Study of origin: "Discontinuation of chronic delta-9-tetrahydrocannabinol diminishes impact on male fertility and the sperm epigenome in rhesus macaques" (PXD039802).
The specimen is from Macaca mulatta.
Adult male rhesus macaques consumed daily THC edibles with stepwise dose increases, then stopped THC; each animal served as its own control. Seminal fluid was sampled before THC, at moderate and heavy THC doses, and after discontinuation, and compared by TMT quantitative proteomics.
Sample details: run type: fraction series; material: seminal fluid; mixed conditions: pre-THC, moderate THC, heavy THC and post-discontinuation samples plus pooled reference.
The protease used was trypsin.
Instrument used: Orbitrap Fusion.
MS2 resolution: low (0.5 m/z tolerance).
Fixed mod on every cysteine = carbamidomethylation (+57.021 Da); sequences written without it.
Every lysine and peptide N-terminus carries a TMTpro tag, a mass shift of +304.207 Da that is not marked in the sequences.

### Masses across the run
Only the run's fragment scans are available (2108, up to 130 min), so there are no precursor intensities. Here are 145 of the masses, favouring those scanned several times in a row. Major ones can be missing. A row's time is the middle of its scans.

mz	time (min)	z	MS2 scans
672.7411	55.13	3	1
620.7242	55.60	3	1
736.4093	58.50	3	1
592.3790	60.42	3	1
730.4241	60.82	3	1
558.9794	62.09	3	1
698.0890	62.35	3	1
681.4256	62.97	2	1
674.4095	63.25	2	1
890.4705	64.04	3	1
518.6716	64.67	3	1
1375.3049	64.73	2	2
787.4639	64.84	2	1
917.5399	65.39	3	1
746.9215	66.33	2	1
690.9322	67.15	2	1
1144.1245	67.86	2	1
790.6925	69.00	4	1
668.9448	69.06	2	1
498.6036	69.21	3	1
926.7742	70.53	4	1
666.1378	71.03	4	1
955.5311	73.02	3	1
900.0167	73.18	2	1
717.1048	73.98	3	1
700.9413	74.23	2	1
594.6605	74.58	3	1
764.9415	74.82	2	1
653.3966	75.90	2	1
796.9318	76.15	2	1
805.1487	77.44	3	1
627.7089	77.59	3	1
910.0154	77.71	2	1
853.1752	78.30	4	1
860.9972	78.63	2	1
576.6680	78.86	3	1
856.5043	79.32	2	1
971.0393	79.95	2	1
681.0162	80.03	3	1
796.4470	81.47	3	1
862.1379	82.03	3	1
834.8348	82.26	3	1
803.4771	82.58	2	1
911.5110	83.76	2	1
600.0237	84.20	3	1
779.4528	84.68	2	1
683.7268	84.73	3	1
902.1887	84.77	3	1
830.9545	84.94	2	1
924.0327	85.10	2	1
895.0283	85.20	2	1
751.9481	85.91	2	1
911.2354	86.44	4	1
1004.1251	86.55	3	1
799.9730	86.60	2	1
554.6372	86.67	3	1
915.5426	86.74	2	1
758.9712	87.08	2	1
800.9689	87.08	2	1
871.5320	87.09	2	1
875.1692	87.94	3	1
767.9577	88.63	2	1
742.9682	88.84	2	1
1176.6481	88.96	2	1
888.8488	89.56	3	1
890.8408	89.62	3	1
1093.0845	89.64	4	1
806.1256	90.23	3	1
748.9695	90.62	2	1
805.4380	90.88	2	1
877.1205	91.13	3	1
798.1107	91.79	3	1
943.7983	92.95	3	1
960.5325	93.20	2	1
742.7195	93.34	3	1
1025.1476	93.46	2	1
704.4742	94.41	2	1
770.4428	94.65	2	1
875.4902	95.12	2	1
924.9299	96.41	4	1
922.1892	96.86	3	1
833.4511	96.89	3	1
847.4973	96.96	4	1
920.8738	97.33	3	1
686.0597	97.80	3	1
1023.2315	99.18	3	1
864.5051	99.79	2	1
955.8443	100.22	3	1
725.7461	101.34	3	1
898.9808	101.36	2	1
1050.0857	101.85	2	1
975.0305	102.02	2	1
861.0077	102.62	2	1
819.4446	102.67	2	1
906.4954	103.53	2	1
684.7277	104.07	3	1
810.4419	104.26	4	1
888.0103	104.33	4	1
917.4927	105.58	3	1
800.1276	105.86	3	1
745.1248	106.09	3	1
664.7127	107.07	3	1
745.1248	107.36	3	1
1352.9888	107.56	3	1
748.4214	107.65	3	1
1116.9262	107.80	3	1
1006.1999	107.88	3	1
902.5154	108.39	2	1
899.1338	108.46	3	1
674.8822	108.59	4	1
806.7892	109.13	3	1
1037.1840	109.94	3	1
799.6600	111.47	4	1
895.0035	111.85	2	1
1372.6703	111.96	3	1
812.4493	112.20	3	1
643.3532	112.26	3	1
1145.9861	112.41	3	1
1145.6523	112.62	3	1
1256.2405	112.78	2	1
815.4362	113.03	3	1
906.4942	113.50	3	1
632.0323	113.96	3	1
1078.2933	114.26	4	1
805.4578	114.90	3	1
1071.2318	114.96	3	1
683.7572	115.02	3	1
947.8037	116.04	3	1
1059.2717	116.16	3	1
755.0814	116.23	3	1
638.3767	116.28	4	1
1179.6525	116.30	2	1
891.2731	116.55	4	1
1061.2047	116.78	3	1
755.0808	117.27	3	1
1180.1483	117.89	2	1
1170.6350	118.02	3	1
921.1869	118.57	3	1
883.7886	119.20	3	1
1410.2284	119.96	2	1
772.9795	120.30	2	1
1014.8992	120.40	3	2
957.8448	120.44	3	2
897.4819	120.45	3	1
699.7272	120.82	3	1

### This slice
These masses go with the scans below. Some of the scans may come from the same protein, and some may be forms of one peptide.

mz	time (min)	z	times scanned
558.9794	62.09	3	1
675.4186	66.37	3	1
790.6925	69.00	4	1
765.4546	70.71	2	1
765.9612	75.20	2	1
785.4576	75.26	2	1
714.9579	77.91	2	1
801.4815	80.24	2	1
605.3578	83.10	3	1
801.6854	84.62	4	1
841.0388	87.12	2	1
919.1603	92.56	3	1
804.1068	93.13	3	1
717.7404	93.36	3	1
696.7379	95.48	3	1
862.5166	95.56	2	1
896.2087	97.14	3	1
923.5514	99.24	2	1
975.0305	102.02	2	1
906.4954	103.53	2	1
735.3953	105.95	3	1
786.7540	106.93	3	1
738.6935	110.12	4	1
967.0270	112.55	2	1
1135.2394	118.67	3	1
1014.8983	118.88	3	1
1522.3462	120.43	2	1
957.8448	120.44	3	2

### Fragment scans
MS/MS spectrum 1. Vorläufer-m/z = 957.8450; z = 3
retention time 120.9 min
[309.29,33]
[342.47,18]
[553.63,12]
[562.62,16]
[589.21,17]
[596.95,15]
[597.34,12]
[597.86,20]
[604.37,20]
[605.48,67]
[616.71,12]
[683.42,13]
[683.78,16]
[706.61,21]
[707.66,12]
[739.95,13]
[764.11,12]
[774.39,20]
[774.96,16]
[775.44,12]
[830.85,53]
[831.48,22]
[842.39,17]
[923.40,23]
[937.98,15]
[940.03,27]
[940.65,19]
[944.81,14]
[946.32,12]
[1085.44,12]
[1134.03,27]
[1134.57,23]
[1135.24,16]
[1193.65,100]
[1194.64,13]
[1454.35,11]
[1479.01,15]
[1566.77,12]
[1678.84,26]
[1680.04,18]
Putative peptide: WLPAEYEDGLSLPFGWTPGK
P(correct): 0.90
Protein: Lactoperoxidase (LPO, F7BAC5)
Peaks accounted for: y(8)++ or b(7)++ = 597.34; b(2) = 604.37; y(3) = 605.48; b(3)-H2O or b(9)++ = 683.42; y(4) = 706.61; y(4) M+1 = 707.66; b(10)++ = 739.95; b(12)-H2O++ or y(13)-H2O++ = 830.85; b(17)++ = 1134.03; y(8) or b(7) = 1193.65; b(10) = 1479.01; b(12) or y(13) = 1678.84

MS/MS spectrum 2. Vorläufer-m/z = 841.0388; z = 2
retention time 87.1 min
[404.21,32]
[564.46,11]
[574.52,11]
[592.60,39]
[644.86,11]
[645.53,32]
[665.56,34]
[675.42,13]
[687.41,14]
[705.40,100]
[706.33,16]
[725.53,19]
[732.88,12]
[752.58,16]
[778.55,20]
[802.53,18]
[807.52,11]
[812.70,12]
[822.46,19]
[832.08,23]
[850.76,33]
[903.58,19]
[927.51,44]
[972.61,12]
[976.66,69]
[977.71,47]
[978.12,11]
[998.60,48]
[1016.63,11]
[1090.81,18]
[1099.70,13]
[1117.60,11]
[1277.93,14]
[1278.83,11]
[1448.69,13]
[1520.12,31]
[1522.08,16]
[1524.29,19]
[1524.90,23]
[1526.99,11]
Putative peptide: VSTLPTITLK
P(correct): 0.99
Protein: Cathepsin D (IFITM10, A0A5F7ZK31)
Peaks accounted for: b(1) = 404.21; y(2) or a(3) = 564.46; b(3)-H2O = 574.52; b(3) = 592.60; y(3) = 665.56; b(4)-H2O = 687.41; b(4) = 705.40; b(4) M+1 = 706.33; y(4) = 778.55; b(5) = 802.53; p-H2O++ = 832.08; b(6) = 903.58; y(6) = 976.66; y(6) M+1 = 977.71; b(7)-H2O = 998.60; b(7) = 1016.63; b(8)-H2O = 1099.70; b(8) = 1117.60; y(9) = 1277.93; y(9) M+1 = 1278.83

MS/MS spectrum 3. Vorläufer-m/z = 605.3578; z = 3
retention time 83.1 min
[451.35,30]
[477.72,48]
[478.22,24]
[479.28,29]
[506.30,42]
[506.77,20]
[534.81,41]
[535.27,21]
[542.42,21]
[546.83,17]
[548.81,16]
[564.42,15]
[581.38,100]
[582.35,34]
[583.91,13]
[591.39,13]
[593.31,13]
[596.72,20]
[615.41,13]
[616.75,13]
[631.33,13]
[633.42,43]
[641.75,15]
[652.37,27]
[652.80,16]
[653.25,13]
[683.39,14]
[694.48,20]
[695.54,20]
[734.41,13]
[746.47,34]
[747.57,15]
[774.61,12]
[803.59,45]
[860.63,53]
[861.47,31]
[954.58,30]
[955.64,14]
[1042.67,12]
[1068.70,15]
Putative peptide: LGSALGGPYLGVHLR
P(correct): 0.90
Protein: GDP-fucose protein O-fucosyltransferase 2 (POFUT2, A0A1D5QI04)
Peaks accounted for: y(8)++ = 477.72; b(8)++ = 479.28; y(9)++ = 506.30; y(10)++ = 534.81; y(5) = 581.38; y(5) M+1 = 582.35; y(11)++ = 591.39; b(4)-H2O = 615.41; b(4) = 633.42; y(6) = 694.48; b(12)++ = 695.54; b(5) = 746.47; b(5) M+1 = 747.57; b(6) = 803.59; b(7) = 860.63; b(7) M+1 = 861.47; y(8) = 954.58; y(8) M+1 = 955.64; y(10) = 1068.70

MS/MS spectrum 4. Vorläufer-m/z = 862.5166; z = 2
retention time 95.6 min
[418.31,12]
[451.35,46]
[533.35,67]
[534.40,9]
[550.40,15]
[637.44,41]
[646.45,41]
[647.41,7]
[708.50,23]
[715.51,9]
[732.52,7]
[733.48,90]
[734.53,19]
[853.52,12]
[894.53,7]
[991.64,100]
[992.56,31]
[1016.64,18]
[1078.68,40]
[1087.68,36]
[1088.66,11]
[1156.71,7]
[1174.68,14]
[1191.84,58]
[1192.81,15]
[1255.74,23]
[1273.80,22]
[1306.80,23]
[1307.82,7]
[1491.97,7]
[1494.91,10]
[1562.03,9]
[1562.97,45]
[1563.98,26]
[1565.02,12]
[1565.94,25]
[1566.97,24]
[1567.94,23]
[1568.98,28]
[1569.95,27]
Putative peptide: LDLSPWASVK
P(correct): 0.99
Protein: Lactoperoxidase (LPO, F7BAC5)
Peaks accounted for: b(1) = 418.31; y(1) = 451.35; b(2) = 533.35; b(2) M+1 = 534.40; y(2) = 550.40; y(3) = 637.44; b(3) = 646.45; b(3) M+1 = 647.41; y(4) = 708.50; b(4)-H2O = 715.51; b(4) = 733.48; b(4) M+1 = 734.53; p-H2O++ = 853.52; y(5) = 894.53; y(6) = 991.64; y(6) M+1 = 992.56; b(6) = 1016.64; y(7) = 1078.68; b(7) = 1087.68; b(7) M+1 = 1088.66; b(8)-H2O = 1156.71; b(8) = 1174.68; y(8) = 1191.84; y(8) M+1 = 1192.81; b(9)-H2O = 1255.74; b(9) = 1273.80; y(9) = 1306.80; y(9) M+1 = 1307.82

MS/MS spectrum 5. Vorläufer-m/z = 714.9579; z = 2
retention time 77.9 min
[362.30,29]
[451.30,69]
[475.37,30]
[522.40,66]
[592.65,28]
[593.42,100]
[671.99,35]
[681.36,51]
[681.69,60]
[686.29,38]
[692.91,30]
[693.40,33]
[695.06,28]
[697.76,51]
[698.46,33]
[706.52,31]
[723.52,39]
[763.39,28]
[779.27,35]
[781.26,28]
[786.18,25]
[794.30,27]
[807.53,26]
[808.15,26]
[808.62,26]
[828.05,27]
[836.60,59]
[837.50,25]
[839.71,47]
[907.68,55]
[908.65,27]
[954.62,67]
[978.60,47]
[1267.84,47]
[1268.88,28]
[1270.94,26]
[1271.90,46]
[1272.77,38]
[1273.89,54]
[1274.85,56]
Putative peptide: GITFIAAK
P(correct): 0.99
Protein: Cathepsin D (IFITM10, A0A5F7ZK31)
Peaks accounted for: b(1) = 362.30; y(1) = 451.30; b(2) = 475.37; y(2) = 522.40; y(3) = 593.42; y(4) = 706.52; b(4) = 723.52; b(5) = 836.60; b(5) M+1 = 837.50; b(6) = 907.68; b(6) M+1 = 908.65; y(6) = 954.62; b(7) = 978.60

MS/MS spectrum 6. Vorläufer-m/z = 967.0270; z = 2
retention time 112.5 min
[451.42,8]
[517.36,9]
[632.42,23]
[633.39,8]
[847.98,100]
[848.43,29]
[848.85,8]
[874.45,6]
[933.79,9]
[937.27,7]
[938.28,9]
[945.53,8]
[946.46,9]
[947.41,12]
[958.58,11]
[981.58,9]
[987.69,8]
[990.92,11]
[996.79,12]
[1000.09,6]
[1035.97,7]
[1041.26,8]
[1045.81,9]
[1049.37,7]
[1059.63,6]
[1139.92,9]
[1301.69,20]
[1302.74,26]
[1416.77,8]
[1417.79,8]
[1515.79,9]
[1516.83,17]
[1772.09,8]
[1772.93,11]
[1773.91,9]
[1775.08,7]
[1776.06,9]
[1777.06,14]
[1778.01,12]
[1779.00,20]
Putative peptide: LVDQNIFSFYLNR
P(correct): 0.90
Protein: Cathepsin D (IFITM10, A0A5F7ZK31)
Peaks accounted for: b(2) = 517.36; b(3) = 632.42; b(3) M+1 = 633.39; b(5) = 874.45; y(7) = 946.46; b(6) = 987.69; y(8) = 1059.63; y(10) = 1301.69; y(11) = 1416.77; y(11) M+1 = 1417.79; y(12) = 1515.79

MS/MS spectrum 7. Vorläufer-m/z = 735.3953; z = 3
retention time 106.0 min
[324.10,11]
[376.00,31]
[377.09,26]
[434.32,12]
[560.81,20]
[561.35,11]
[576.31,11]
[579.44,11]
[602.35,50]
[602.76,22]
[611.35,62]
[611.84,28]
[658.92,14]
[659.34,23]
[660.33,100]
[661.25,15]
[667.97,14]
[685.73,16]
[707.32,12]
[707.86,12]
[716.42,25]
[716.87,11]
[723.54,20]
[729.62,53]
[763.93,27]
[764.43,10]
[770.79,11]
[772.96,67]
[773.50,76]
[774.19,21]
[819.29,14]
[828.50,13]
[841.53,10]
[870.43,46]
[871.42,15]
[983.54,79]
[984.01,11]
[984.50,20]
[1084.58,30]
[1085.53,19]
Putative peptide: EPELPLHTLFFNTWR
P(correct): 0.99
Protein: Lactoperoxidase (LPO, F7BAC5)
Peaks accounted for: b(1) = 434.32; b(7)++ = 560.81; y(4) = 576.31; b(8)-H2O++ or y(9)-H2O++ = 602.35; y(9)++ or b(8)++ = 611.35; b(9)-H2O++ or y(10)-H2O++ = 658.92; b(3) = 660.33; b(3) M+1 = 661.25; y(10)++ or b(9)++ = 667.97; y(11)++ = 716.42; p-H2O+++ = 729.62; y(12)-H2O++ = 763.93; y(12)++ = 772.96; y(13)-H2O++ = 828.50; y(6) = 870.43; y(6) M+1 = 871.42; y(7) or b(6) = 983.54; y(8) = 1084.58; y(8) M+1 = 1085.53

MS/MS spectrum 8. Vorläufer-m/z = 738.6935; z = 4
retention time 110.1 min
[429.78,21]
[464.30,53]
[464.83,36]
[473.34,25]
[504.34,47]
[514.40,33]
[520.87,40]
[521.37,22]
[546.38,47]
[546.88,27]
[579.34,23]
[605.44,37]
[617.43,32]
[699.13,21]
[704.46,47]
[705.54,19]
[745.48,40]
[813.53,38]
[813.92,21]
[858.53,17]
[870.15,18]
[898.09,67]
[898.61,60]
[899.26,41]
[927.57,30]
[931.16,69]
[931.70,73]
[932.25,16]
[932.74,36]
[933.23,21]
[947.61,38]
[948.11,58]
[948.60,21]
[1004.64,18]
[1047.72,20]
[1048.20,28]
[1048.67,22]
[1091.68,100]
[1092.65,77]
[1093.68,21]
Putative peptide: AGALQLSLVGDKVPHDLDILLR
P(correct): 0.90
Protein: Phospholipid transfer protein (PLTP, F6RAY8)
Peaks accounted for: b(7)++ = 473.34; b(3) = 504.34; y(4) = 514.40; y(9)++ = 546.38; b(4) = 617.43; b(15)+++ or y(16)+++ = 699.13; b(5) = 745.48; b(18)+++ = 813.53; b(6) = 858.53; y(13)++ = 898.09; b(7)-H2O = 927.57; b(13)++ = 931.16; y(14)++ = 947.61; y(16)++ = 1047.72; y(9) = 1091.68; y(9) M+1 = 1092.65

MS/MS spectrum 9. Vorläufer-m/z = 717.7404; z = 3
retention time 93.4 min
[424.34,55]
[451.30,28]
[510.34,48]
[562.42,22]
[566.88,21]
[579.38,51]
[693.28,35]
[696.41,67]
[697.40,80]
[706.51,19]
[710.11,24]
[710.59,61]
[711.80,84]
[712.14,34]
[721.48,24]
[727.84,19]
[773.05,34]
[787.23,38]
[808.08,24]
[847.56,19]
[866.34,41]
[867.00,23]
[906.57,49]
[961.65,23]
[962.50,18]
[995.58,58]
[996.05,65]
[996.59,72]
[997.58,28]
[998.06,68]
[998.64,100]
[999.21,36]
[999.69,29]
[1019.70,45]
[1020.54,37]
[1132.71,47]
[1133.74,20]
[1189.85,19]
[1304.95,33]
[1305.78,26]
Putative peptide: DYLPILLGDHMQK
P(correct): 0.99
Protein: Lactoperoxidase (LPO, F7BAC5)
Peaks accounted for: y(4)++ = 424.34; y(1) = 451.30; y(6)++ or b(6)++ = 510.34; y(2)-NH3 = 562.42; y(7)++ or b(7)++ = 566.88; y(2) = 579.38; b(3) = 696.41; y(3) = 710.59; p-H2O+++ = 711.80; b(10)++ = 721.48; b(11)++ = 787.23; y(4) = 847.56; y(12)++ = 866.34; b(5) = 906.57; b(6) or y(6) = 1019.70; y(7) or b(7) = 1132.71; b(8) = 1189.85; b(9) = 1304.95; b(9) M+1 = 1305.78

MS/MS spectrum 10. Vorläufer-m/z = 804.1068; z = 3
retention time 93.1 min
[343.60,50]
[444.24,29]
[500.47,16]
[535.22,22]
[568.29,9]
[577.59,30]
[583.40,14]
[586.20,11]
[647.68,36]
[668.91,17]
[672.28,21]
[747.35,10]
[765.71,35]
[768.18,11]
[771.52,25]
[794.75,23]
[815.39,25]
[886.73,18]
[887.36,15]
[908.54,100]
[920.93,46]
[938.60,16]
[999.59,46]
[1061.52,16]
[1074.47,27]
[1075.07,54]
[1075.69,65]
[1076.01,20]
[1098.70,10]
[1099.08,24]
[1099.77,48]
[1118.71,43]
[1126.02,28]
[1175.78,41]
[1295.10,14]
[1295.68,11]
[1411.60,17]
Putative peptide: unidentified

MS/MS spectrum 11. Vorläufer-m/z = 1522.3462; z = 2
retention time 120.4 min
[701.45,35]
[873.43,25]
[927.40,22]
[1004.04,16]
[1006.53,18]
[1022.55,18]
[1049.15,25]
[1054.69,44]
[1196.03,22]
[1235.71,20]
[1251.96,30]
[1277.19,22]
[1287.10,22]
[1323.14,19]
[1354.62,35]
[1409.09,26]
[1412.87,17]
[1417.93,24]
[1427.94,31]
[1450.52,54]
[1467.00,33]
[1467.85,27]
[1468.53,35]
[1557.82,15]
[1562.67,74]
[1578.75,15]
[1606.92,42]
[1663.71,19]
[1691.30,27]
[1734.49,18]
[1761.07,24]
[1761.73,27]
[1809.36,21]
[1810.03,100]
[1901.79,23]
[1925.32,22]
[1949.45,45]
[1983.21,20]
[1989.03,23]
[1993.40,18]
Putative peptide: LLGLYGTPDNIDIWIGAIAEPLVER via the M+1 peak
P(correct): 0.50
Next best: something unlisted, probability 0.50
Protein: Lactoperoxidase (LPO, F7BAC5), if the peptide is right
Peaks accounted for: b(4) = 701.45; b(7) = 1022.55; y(10) = 1054.69; y(13) = 1467.00; y(13) M+1 = 1467.85; b(15) = 1989.03

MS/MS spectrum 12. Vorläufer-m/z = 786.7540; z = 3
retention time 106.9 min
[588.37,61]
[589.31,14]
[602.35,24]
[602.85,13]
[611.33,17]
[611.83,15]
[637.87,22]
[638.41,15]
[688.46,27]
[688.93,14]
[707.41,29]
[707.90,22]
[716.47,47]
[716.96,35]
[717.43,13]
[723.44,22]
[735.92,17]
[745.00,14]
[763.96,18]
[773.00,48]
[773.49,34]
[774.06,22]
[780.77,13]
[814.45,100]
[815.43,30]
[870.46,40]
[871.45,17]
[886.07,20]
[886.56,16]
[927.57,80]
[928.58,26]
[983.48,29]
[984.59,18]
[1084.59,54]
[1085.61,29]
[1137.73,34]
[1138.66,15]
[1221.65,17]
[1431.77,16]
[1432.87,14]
Against scan 7, this peptide measures about 154.08 Da heavier. Recurring here: scan 7's y(6), y(8), y(11)++ and y(12)++. Moved by the same mass, divided by the ion's charge: scan 7's b(1) to 588.37 (b(3) here), b(3) to 814.45 (b(5) here), b(7)++ to 637.87 (b(9)++ here).
Putative peptide: GPEPELPLHTLFFNTWR
P(correct): 0.99
Protein: Lactoperoxidase (LPO, F7BAC5)
Peaks accounted for: b(3) = 588.37; b(3) M+1 = 589.31; y(9)-H2O++ = 602.35; y(9)++ = 611.33; b(9)++ = 637.87; b(10)++ = 688.46; y(11)-H2O++ = 707.41; y(11)++ = 716.47; y(5) = 723.44; b(11)-H2O++ = 735.92; b(11)++ = 745.00; y(12)-H2O++ = 763.96; y(12)++ = 773.00; p-H2O+++ = 780.77; b(5) = 814.45; b(5) M+1 = 815.43; y(6) = 870.46; y(6) M+1 = 871.45; y(14)++ = 886.07; b(6) = 927.57; b(6) M+1 = 928.58; y(7) = 983.48; y(7) M+1 = 984.59; y(8) = 1084.59; y(8) M+1 = 1085.61; b(8) = 1137.73; b(8) M+1 = 1138.66; y(9) = 1221.65; y(11) = 1431.77; y(11) M+1 = 1432.87

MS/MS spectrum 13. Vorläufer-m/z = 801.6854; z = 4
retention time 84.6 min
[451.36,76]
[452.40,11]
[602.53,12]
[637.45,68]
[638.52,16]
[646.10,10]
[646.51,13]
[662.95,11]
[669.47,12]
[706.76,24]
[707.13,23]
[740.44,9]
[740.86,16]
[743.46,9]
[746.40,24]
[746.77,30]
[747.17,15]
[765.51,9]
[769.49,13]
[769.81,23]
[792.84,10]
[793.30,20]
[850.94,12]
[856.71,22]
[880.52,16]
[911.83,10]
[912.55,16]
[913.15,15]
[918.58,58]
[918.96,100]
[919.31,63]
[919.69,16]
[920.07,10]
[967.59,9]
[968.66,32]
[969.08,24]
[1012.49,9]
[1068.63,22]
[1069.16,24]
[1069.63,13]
Putative peptide: QSNNKYAASSYLSLTSDQWK
P(correct): 0.99
Protein: Ig-like domain-containing protein (F7GMK4)
Peaks accounted for: y(1) = 451.36; y(1) M+1 = 452.40; y(2) = 637.45; y(2) M+1 = 638.52; b(8)++ = 743.46; y(3) = 765.51; y(4) = 880.52; y(5) = 967.59; b(12)++ = 968.66; y(15)++ or b(13)++ = 1012.49; y(6) = 1068.63

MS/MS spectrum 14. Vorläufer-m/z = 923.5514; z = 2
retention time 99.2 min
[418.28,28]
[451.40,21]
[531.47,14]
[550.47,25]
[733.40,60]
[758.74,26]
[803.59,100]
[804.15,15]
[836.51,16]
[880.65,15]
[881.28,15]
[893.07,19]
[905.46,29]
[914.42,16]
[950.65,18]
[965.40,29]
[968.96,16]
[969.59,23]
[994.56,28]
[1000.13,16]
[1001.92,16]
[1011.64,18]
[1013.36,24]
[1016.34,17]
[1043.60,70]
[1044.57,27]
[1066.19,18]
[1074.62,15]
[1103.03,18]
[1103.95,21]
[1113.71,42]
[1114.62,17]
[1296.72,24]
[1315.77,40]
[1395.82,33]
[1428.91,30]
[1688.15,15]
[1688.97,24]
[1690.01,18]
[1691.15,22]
Putative peptide: LISDFYPGVVK
P(correct): 0.99
Protein: Ig-like domain-containing protein (F7GMK4)
Peaks accounted for: b(1) = 418.28; y(1) = 451.40; b(2) = 531.47; y(2) = 550.47; b(4) = 733.40; y(5) = 803.59; b(5) = 880.65; p-H2O++ = 914.42; b(6) = 1043.60; b(6) M+1 = 1044.57; y(7) = 1113.71; y(7) M+1 = 1114.62; b(9) = 1296.72; y(9) = 1315.77; b(10) = 1395.82; y(10) = 1428.91

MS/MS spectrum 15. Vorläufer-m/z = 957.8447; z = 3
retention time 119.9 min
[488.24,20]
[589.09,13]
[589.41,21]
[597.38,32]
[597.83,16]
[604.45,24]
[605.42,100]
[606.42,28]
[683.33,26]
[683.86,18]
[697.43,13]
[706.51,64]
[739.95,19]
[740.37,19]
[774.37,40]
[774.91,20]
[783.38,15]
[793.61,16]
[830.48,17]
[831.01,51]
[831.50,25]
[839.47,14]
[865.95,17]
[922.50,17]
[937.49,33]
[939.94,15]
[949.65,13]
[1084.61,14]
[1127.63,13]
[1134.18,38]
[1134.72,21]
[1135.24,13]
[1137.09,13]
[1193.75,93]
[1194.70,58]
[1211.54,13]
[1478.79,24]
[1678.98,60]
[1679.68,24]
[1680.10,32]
The same precursor as scan 1. Shared peaks include that scan's b(2), b(10), b(10)++, b(17)++, y(3) and y(4).
Putative peptide: WLPAEYEDGLSLPFGWTPGK
P(correct): 0.90
Protein: Lactoperoxidase (LPO, F7BAC5)
Peaks accounted for: y(8)++ or b(7)++ = 597.38; b(2) = 604.45; y(3) = 605.42; y(3) M+1 = 606.42; y(10)++ = 697.43; y(4) = 706.51; b(10)++ = 740.37; b(11)-H2O++ = 774.37; b(11)++ = 783.38; b(12)-H2O++ or y(13)-H2O++ = 831.01; y(6) = 949.65; b(17)++ = 1134.18; y(8) = 1193.75; y(8) M+1 = 1194.70; b(19)++ = 1211.54; b(10) = 1478.79; y(13) = 1678.98

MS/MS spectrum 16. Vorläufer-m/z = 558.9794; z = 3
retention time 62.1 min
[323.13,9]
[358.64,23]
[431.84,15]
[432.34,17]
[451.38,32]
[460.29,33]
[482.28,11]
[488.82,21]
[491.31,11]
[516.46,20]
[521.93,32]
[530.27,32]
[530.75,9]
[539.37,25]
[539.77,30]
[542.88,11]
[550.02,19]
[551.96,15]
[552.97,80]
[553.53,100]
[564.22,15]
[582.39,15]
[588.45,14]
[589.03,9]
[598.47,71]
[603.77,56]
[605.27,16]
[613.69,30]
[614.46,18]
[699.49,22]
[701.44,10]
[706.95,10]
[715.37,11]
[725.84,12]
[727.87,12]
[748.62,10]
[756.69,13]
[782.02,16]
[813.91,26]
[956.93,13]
Putative peptide: MHAAFGGTFK
P(correct): 0.99
Protein: Phospholipid transfer protein (PLTP, F6RAY8)
Peaks accounted for: b(5)++ = 431.84; y(1) = 451.38; b(6)++ = 460.29; b(7)++ = 488.82; y(7)++ = 516.46; b(8)++ = 539.77; y(8)++ = 551.96; p-H2O+++ = 552.97; y(2) = 598.47; y(3) = 699.49; b(4) = 715.37; y(4) = 756.69

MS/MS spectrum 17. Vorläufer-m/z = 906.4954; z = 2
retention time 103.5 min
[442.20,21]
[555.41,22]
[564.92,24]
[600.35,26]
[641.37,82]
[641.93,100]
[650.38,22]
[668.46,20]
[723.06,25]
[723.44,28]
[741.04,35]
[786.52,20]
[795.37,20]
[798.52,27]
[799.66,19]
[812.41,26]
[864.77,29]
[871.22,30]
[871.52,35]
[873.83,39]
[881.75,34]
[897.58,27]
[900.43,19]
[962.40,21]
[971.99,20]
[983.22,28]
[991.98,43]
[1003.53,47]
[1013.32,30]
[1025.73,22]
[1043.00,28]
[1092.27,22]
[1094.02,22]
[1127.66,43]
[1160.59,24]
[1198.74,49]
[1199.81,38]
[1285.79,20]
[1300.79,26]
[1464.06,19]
Putative peptide: no peptide assigned

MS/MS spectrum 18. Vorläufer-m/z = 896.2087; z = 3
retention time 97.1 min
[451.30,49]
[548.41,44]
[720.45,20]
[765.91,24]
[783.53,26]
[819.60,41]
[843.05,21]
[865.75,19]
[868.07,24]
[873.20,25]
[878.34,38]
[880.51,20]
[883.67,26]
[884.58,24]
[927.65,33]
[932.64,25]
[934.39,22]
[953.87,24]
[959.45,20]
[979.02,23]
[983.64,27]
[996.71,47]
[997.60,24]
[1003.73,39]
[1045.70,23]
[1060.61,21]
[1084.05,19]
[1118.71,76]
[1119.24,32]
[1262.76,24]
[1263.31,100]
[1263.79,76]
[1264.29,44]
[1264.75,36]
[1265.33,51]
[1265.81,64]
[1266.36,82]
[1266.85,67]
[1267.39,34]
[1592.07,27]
Putative peptide: QSISVLAGSTVEDVLKK
P(correct): 0.99
Protein: Transcobalamin-2 (TCN2, F7G1U8)
Peaks accounted for: y(1) = 451.30; y(4)++ = 548.41; b(4) = 720.45; b(5) = 819.60; y(2)-H2O = 865.75; y(11)++ = 878.34; y(2) = 883.67; b(6) = 932.64; y(12)++ = 934.39; y(3) = 996.71; y(3) M+1 = 997.60; b(7) = 1003.73; b(8) = 1060.61; y(15)++ = 1084.05; b(16)++ = 1118.71; b(13) = 1592.07

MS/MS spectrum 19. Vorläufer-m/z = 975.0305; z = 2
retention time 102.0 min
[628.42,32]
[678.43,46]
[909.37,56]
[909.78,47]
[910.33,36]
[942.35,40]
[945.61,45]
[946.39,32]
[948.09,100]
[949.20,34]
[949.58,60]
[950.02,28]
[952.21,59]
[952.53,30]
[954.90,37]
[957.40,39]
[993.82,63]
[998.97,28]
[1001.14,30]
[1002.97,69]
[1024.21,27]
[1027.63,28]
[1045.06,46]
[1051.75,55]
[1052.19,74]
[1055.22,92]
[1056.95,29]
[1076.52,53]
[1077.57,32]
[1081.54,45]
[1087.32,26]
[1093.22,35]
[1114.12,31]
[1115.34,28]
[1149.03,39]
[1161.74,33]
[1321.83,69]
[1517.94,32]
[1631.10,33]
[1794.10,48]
Putative peptide: FLLNQQICPVLYH
P(correct): 0.45
Next best: something unlisted, probability 0.55
Protein: Phospholipid transfer protein (PLTP, F6RAY8), if the peptide is right
Peaks accounted for: y(5) = 628.42; b(3) = 678.43; b(7) = 1161.74; b(8) = 1321.83; b(10) = 1517.94; b(11) = 1631.10; b(12) = 1794.10

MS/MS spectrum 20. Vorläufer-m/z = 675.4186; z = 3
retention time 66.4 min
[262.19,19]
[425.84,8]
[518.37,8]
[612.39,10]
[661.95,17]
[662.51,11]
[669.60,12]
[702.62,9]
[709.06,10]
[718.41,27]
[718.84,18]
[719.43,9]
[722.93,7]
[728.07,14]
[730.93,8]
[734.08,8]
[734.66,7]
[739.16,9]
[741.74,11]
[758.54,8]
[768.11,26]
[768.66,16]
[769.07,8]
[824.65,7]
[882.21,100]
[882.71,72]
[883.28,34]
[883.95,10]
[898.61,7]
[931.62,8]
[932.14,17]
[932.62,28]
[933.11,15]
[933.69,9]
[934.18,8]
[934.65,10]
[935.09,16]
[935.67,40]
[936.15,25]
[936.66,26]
Putative peptide: KIGQTSVLVIDSR
P(correct): 0.99
Protein: Polymeric immunoglobulin receptor (PIGR, F6WY82)
Peaks accounted for: y(2) = 262.19; b(2)++ = 425.84; b(4)++ = 518.37; b(6)++ = 612.39; b(7)++ = 661.95; p-H2O+++ = 669.60; b(8)++ = 718.41; b(9)++ = 768.11; b(10)++ = 824.65; b(11)++ = 882.21

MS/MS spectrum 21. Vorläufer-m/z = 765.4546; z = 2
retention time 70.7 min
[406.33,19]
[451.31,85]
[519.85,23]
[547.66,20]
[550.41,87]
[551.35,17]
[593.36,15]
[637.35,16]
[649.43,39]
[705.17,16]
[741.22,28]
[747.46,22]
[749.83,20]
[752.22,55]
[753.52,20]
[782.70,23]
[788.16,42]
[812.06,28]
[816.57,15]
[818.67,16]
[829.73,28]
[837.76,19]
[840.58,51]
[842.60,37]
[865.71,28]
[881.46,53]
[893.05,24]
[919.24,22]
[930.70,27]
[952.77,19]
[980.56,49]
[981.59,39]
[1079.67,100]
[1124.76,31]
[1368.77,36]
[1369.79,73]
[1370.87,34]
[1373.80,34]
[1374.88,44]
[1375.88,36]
Putative peptide: TACMLVVK
P(correct): 0.98
Protein: Putative protease inhibitor WAP8 (EGK_02358, F7HTE2)
Peaks accounted for: b(1) = 406.33; y(1) = 451.31; y(2) = 550.41; y(2) M+1 = 551.35; b(3) = 637.35; y(3) = 649.43; b(5) = 881.46; b(6) = 980.56; b(7) = 1079.67; y(7) = 1124.76

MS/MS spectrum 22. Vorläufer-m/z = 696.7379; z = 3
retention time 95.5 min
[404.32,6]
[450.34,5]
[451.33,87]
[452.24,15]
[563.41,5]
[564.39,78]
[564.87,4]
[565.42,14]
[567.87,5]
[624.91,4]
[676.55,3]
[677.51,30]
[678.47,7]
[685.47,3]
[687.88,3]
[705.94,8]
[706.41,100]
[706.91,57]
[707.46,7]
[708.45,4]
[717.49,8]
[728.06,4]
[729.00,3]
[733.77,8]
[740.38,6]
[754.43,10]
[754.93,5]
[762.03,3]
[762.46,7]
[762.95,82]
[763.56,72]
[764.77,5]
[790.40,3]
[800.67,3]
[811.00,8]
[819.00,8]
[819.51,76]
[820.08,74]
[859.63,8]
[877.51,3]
Putative peptide: VSLLCQENYLIK
P(correct): 0.99
Protein: Complement factor H (CFH, H9H3P6)
Peaks accounted for: b(1) = 404.32; y(1) = 451.33; y(1) M+1 = 452.24; y(2) = 564.39; b(7)++ = 567.87; b(8)++ = 624.91; y(3) = 677.51; y(3) M+1 = 678.47; b(9)++ = 706.41; b(4) = 717.49; b(10)++ = 762.95; b(11)++ = 819.51; b(5)-H2O = 859.63; b(5) = 877.51

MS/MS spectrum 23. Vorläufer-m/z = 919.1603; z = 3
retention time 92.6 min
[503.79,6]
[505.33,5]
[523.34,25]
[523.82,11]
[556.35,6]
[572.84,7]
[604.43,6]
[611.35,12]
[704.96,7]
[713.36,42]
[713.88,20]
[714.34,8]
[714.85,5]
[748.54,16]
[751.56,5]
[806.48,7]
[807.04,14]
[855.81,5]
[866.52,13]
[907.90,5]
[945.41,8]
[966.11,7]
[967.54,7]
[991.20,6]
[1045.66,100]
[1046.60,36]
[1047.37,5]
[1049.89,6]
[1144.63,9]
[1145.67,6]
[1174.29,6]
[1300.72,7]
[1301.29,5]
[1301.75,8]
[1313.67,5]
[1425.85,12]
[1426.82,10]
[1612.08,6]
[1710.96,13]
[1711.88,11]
Putative peptide: TVVFDTGSSNLWVPSIHCK
P(correct): 0.99
Protein: Cathepsin D (IFITM10, A0A5F7ZK31)
Peaks accounted for: b(2) = 505.33; y(6)++ = 523.34; b(8)++ = 556.35; y(7)++ = 572.84; b(3) = 604.43; y(2) = 611.35; b(11)++ = 713.36; y(3) = 748.54; b(4) = 751.56; b(12)++ = 806.48; b(5) or y(12)++ = 866.52; y(14)++ = 945.41; b(6) = 967.54; y(6) = 1045.66; y(6) M+1 = 1046.60; y(7) = 1144.63; y(7) M+1 = 1145.67; y(8)-NH3 = 1313.67; b(11) or y(9)-H2O = 1425.85; b(13) = 1710.96; b(13) M+1 = 1711.88

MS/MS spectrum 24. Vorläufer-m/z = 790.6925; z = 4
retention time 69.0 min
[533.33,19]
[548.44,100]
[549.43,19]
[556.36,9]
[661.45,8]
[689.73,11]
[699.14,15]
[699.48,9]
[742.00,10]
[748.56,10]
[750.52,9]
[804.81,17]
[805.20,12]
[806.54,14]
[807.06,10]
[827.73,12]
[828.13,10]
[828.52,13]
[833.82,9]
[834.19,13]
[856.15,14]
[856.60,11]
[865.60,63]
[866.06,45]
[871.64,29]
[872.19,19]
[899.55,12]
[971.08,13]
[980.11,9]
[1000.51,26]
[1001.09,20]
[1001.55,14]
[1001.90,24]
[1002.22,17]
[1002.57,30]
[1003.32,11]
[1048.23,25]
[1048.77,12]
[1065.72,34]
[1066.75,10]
Putative peptide: KFVQGNTVEVSCHPGYSLPK
P(correct): 0.99
Protein: Complement factor H (CFH, H9H3P6)
Peaks accounted for: y(2) = 548.44; y(2) M+1 = 549.43; b(4)++ = 556.36; y(3) = 661.45; b(8)++ = 742.00; y(4) = 748.56; b(9)++ = 806.54; b(10)++ = 856.15; b(11)++ = 899.55; b(13)++ = 1048.23; y(7) = 1065.72; y(7) M+1 = 1066.75

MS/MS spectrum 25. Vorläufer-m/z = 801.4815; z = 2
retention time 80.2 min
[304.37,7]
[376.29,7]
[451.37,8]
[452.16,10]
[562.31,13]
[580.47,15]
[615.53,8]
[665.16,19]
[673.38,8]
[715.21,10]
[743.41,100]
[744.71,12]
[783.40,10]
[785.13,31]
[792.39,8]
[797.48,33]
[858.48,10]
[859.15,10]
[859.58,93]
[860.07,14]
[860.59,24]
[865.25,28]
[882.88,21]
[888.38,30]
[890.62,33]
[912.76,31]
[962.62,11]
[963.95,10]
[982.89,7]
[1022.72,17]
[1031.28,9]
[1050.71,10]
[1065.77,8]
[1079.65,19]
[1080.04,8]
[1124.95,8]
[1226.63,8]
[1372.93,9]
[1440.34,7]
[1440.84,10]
Putative peptide: AFGYPPLTK
P(correct): 0.99
Protein: Kynurenine--oxoglutarate transaminase 1 (KYAT1, A0A5F7ZAX6)
Peaks accounted for: b(1) = 376.29; y(1) = 451.37; b(3)-H2O = 562.31; b(3) = 580.47; b(4) = 743.41; p-H2O++ = 792.39; y(5) = 859.58; y(6) = 1022.72; b(7) = 1050.71; y(7) = 1079.65; y(8) = 1226.63

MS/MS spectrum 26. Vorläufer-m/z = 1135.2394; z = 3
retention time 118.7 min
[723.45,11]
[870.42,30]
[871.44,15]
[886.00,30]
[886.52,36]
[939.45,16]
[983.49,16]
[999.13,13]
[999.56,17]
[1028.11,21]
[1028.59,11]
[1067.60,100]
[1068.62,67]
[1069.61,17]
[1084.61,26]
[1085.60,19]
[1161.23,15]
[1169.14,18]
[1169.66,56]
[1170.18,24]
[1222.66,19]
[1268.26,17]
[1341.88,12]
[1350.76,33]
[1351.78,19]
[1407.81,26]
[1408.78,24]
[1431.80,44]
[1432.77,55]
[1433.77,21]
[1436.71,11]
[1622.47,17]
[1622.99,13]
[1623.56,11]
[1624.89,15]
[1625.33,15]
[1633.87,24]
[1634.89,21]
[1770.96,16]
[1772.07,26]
Relative to scan 12, the neutral mass is about 1045.46 Da heavier. Recurring here: that scan's y(5), y(6), y(7), y(8), y(11) and y(14)++. Moved by the same mass: that scan's b(3) to 1633.87 (b(11) here).
Putative peptide: LDENYQPWGPEPELPLHTLFFNTWR
P(correct): 0.90
Protein: Lactoperoxidase (LPO, F7BAC5)
Peaks accounted for: y(5) = 723.45; y(6) = 870.42; y(6) M+1 = 871.44; y(14)++ = 886.00; b(5) = 939.45; y(7) = 983.49; y(16)++ = 999.13; b(6) = 1067.60; b(6) M+1 = 1068.62; y(8) = 1084.61; y(8) M+1 = 1085.60; y(19)++ = 1169.14; b(8) = 1350.76; b(8) M+1 = 1351.78; b(9) = 1407.81; b(9) M+1 = 1408.78; y(11) = 1431.80; b(11) = 1633.87; b(11) M+1 = 1634.89; y(14) = 1770.96

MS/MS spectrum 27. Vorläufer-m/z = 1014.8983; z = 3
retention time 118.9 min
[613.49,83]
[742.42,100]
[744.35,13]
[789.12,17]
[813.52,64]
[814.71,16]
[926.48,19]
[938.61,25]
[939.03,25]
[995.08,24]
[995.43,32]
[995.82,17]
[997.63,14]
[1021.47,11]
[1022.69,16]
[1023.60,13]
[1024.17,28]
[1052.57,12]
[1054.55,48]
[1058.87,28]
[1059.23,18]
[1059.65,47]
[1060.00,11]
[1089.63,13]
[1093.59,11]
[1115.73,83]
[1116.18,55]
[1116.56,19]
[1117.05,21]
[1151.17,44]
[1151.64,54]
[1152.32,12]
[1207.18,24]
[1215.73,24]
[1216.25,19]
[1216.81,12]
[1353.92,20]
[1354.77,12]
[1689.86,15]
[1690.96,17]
Putative peptide: LLGLYGTPDNIDIWIGAIAEPLVER
P(correct): 0.90
Protein: Lactoperoxidase (LPO, F7BAC5)
Peaks accounted for: y(5) = 613.49; y(6) = 742.42; b(12)++ = 789.12; y(7) = 813.52; y(7) M+1 = 814.71; y(8) = 926.48; b(14)++ = 938.61; b(15)++ = 995.43; y(9) = 997.63; b(7) = 1022.69; y(19)-H2O++ = 1052.57; y(10) = 1054.55; b(17)++ = 1059.23; b(18)++ = 1115.73; b(19)++ = 1151.64; b(20)++ = 1215.73; y(12) = 1353.92; y(12) M+1 = 1354.77; b(13) = 1689.86; b(13) M+1 = 1690.96

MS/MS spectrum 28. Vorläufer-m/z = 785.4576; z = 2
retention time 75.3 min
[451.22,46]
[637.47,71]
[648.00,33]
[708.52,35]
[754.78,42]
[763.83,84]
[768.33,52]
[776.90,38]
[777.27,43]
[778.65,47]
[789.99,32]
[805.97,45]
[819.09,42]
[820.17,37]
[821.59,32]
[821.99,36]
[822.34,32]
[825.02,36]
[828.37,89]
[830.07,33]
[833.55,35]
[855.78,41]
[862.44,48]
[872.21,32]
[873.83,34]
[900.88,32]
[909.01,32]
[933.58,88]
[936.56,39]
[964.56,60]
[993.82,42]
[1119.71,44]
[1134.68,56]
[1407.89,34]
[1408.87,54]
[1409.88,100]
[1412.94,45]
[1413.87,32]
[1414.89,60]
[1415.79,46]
Putative peptide: MGLGQAAWK
P(correct): 0.99
Protein: Fumarylacetoacetase (FAH, A0A5F7ZA43)
Peaks accounted for: y(1) = 451.22; y(2) = 637.47; y(3) = 708.52; b(6) = 862.44; b(7) = 933.58; y(6) = 964.56; b(8) = 1119.71; y(8) = 1134.68

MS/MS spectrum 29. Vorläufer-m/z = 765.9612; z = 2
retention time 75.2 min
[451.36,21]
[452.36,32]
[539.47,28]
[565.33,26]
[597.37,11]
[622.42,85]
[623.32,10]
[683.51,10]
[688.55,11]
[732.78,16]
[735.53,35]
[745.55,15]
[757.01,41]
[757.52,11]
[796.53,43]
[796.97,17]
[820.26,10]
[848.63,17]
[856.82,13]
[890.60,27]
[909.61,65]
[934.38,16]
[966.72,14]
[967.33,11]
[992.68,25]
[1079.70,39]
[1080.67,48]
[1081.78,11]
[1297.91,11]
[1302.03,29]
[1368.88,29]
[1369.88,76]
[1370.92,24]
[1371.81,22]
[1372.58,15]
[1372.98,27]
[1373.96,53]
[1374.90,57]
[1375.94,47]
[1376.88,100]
Putative peptide: FSGSILGNK
P(correct): 0.50
Next best: FSGSLIGNK, probability 0.50
Protein: Ig-like domain-containing protein (EGK_02836, G7N3C5)
Peaks accounted for under the best match: y(1) = 451.36; b(1) = 452.36; b(2) = 539.47; y(2) = 565.33; y(3) = 622.42; y(3) M+1 = 623.32; b(4) = 683.51; y(4) = 735.53; p-H2O++ = 757.01; b(5) = 796.53; y(5) = 848.63; b(6) = 909.61; b(7) = 966.72; y(7) = 992.68; y(8) = 1079.70; b(8) = 1080.67; b(8) M+1 = 1081.78

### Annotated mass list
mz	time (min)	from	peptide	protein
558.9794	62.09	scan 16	MHAAFGGTFK	PLTP
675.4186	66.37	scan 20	KIGQTSVLVIDSR	PIGR
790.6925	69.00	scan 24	KFVQGNTVEVSCHPGYSLPK	CFH
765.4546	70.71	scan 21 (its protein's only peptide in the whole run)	TACMLVVK	Putative protease inhibitor WAP8 (F7HTE2) (rests on one peptide)
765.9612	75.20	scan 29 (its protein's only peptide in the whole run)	FSGSILGNK (I or L uncertain)	Ig-like domain-containing protein (G7N3C5) (rests on one peptide)
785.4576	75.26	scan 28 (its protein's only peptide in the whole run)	MGLGQAAWK	FAH (rests on one peptide)
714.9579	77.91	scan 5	GITFIAAK	IFITM10
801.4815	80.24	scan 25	AFGYPPLTK	KYAT1
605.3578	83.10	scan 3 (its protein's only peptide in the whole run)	LGSALGGPYLGVHLR	POFUT2 (rests on one peptide)
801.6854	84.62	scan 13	QSNNKYAASSYLSLTSDQWK	Ig-like domain-containing protein (F7GMK4)
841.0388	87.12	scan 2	VSTLPTITLK	IFITM10
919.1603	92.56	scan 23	TVVFDTGSSNLWVPSIHCK	IFITM10
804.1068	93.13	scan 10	unlabelled	-
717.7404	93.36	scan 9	DYLPILLGDHMQK	LPO
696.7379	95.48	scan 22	VSLLCQENYLIK	CFH
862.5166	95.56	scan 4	LDLSPWASVK	LPO
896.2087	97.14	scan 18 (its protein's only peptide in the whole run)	QSISVLAGSTVEDVLKK	TCN2 (rests on one peptide)
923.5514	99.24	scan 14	LISDFYPGVVK	Ig-like domain-containing protein (F7GMK4)
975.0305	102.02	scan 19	FLLNQQICPVLYH (only a guess)	PLTP, if the peptide is right
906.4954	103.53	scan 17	unlabelled	-
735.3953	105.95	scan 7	EPELPLHTLFFNTWR	LPO
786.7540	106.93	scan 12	GPEPELPLHTLFFNTWR	LPO
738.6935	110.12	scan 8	AGALQLSLVGDKVPHDLDILLR	PLTP
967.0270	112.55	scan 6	LVDQNIFSFYLNR	IFITM10
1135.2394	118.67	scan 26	LDENYQPWGPEPELPLHTLFFNTWR	LPO
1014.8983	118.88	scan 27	LLGLYGTPDNIDIWIGAIAEPLVER	LPO
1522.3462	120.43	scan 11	LLGLYGTPDNIDIWIGAIAEPLVER via the M+1 peak (uncertain)	LPO, if the peptide is right
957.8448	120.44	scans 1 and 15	WLPAEYEDGLSLPFGWTPGK	LPO

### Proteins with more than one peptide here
- Scans 1, 4, 7, 9, 12, 15, 26 and 27: 7 peptides of Lactoperoxidase (LPO, F7BAC5). These scans cover residues 163-182, 428-440, 478-502, 597-621 and 702-711 of its 712 residues. Scan 11 may belong here too.
- Scans 2, 5, 6 and 23: 4 peptides of Cathepsin D (IFITM10, A0A5F7ZK31). These scans cover residues 93-111, 187-194, 223-235 and 332-341 of its 583 residues.
- Scans 8 and 16: 2 peptides of Phospholipid transfer protein (PLTP, F6RAY8). These scans cover residues 173-182 and 303-324 of its 516 residues. Scan 19 may belong here too.
- Scans 13 and 14: 2 peptides of Ig-like domain-containing protein (F7GMK4). These scans cover residues 167-177 and 199-218 of its 348 residues.
- Scans 22 and 24: 2 peptides of Complement factor H (CFH, H9H3P6). These scans cover residues 405-424 and 835-846 of its 1235 residues.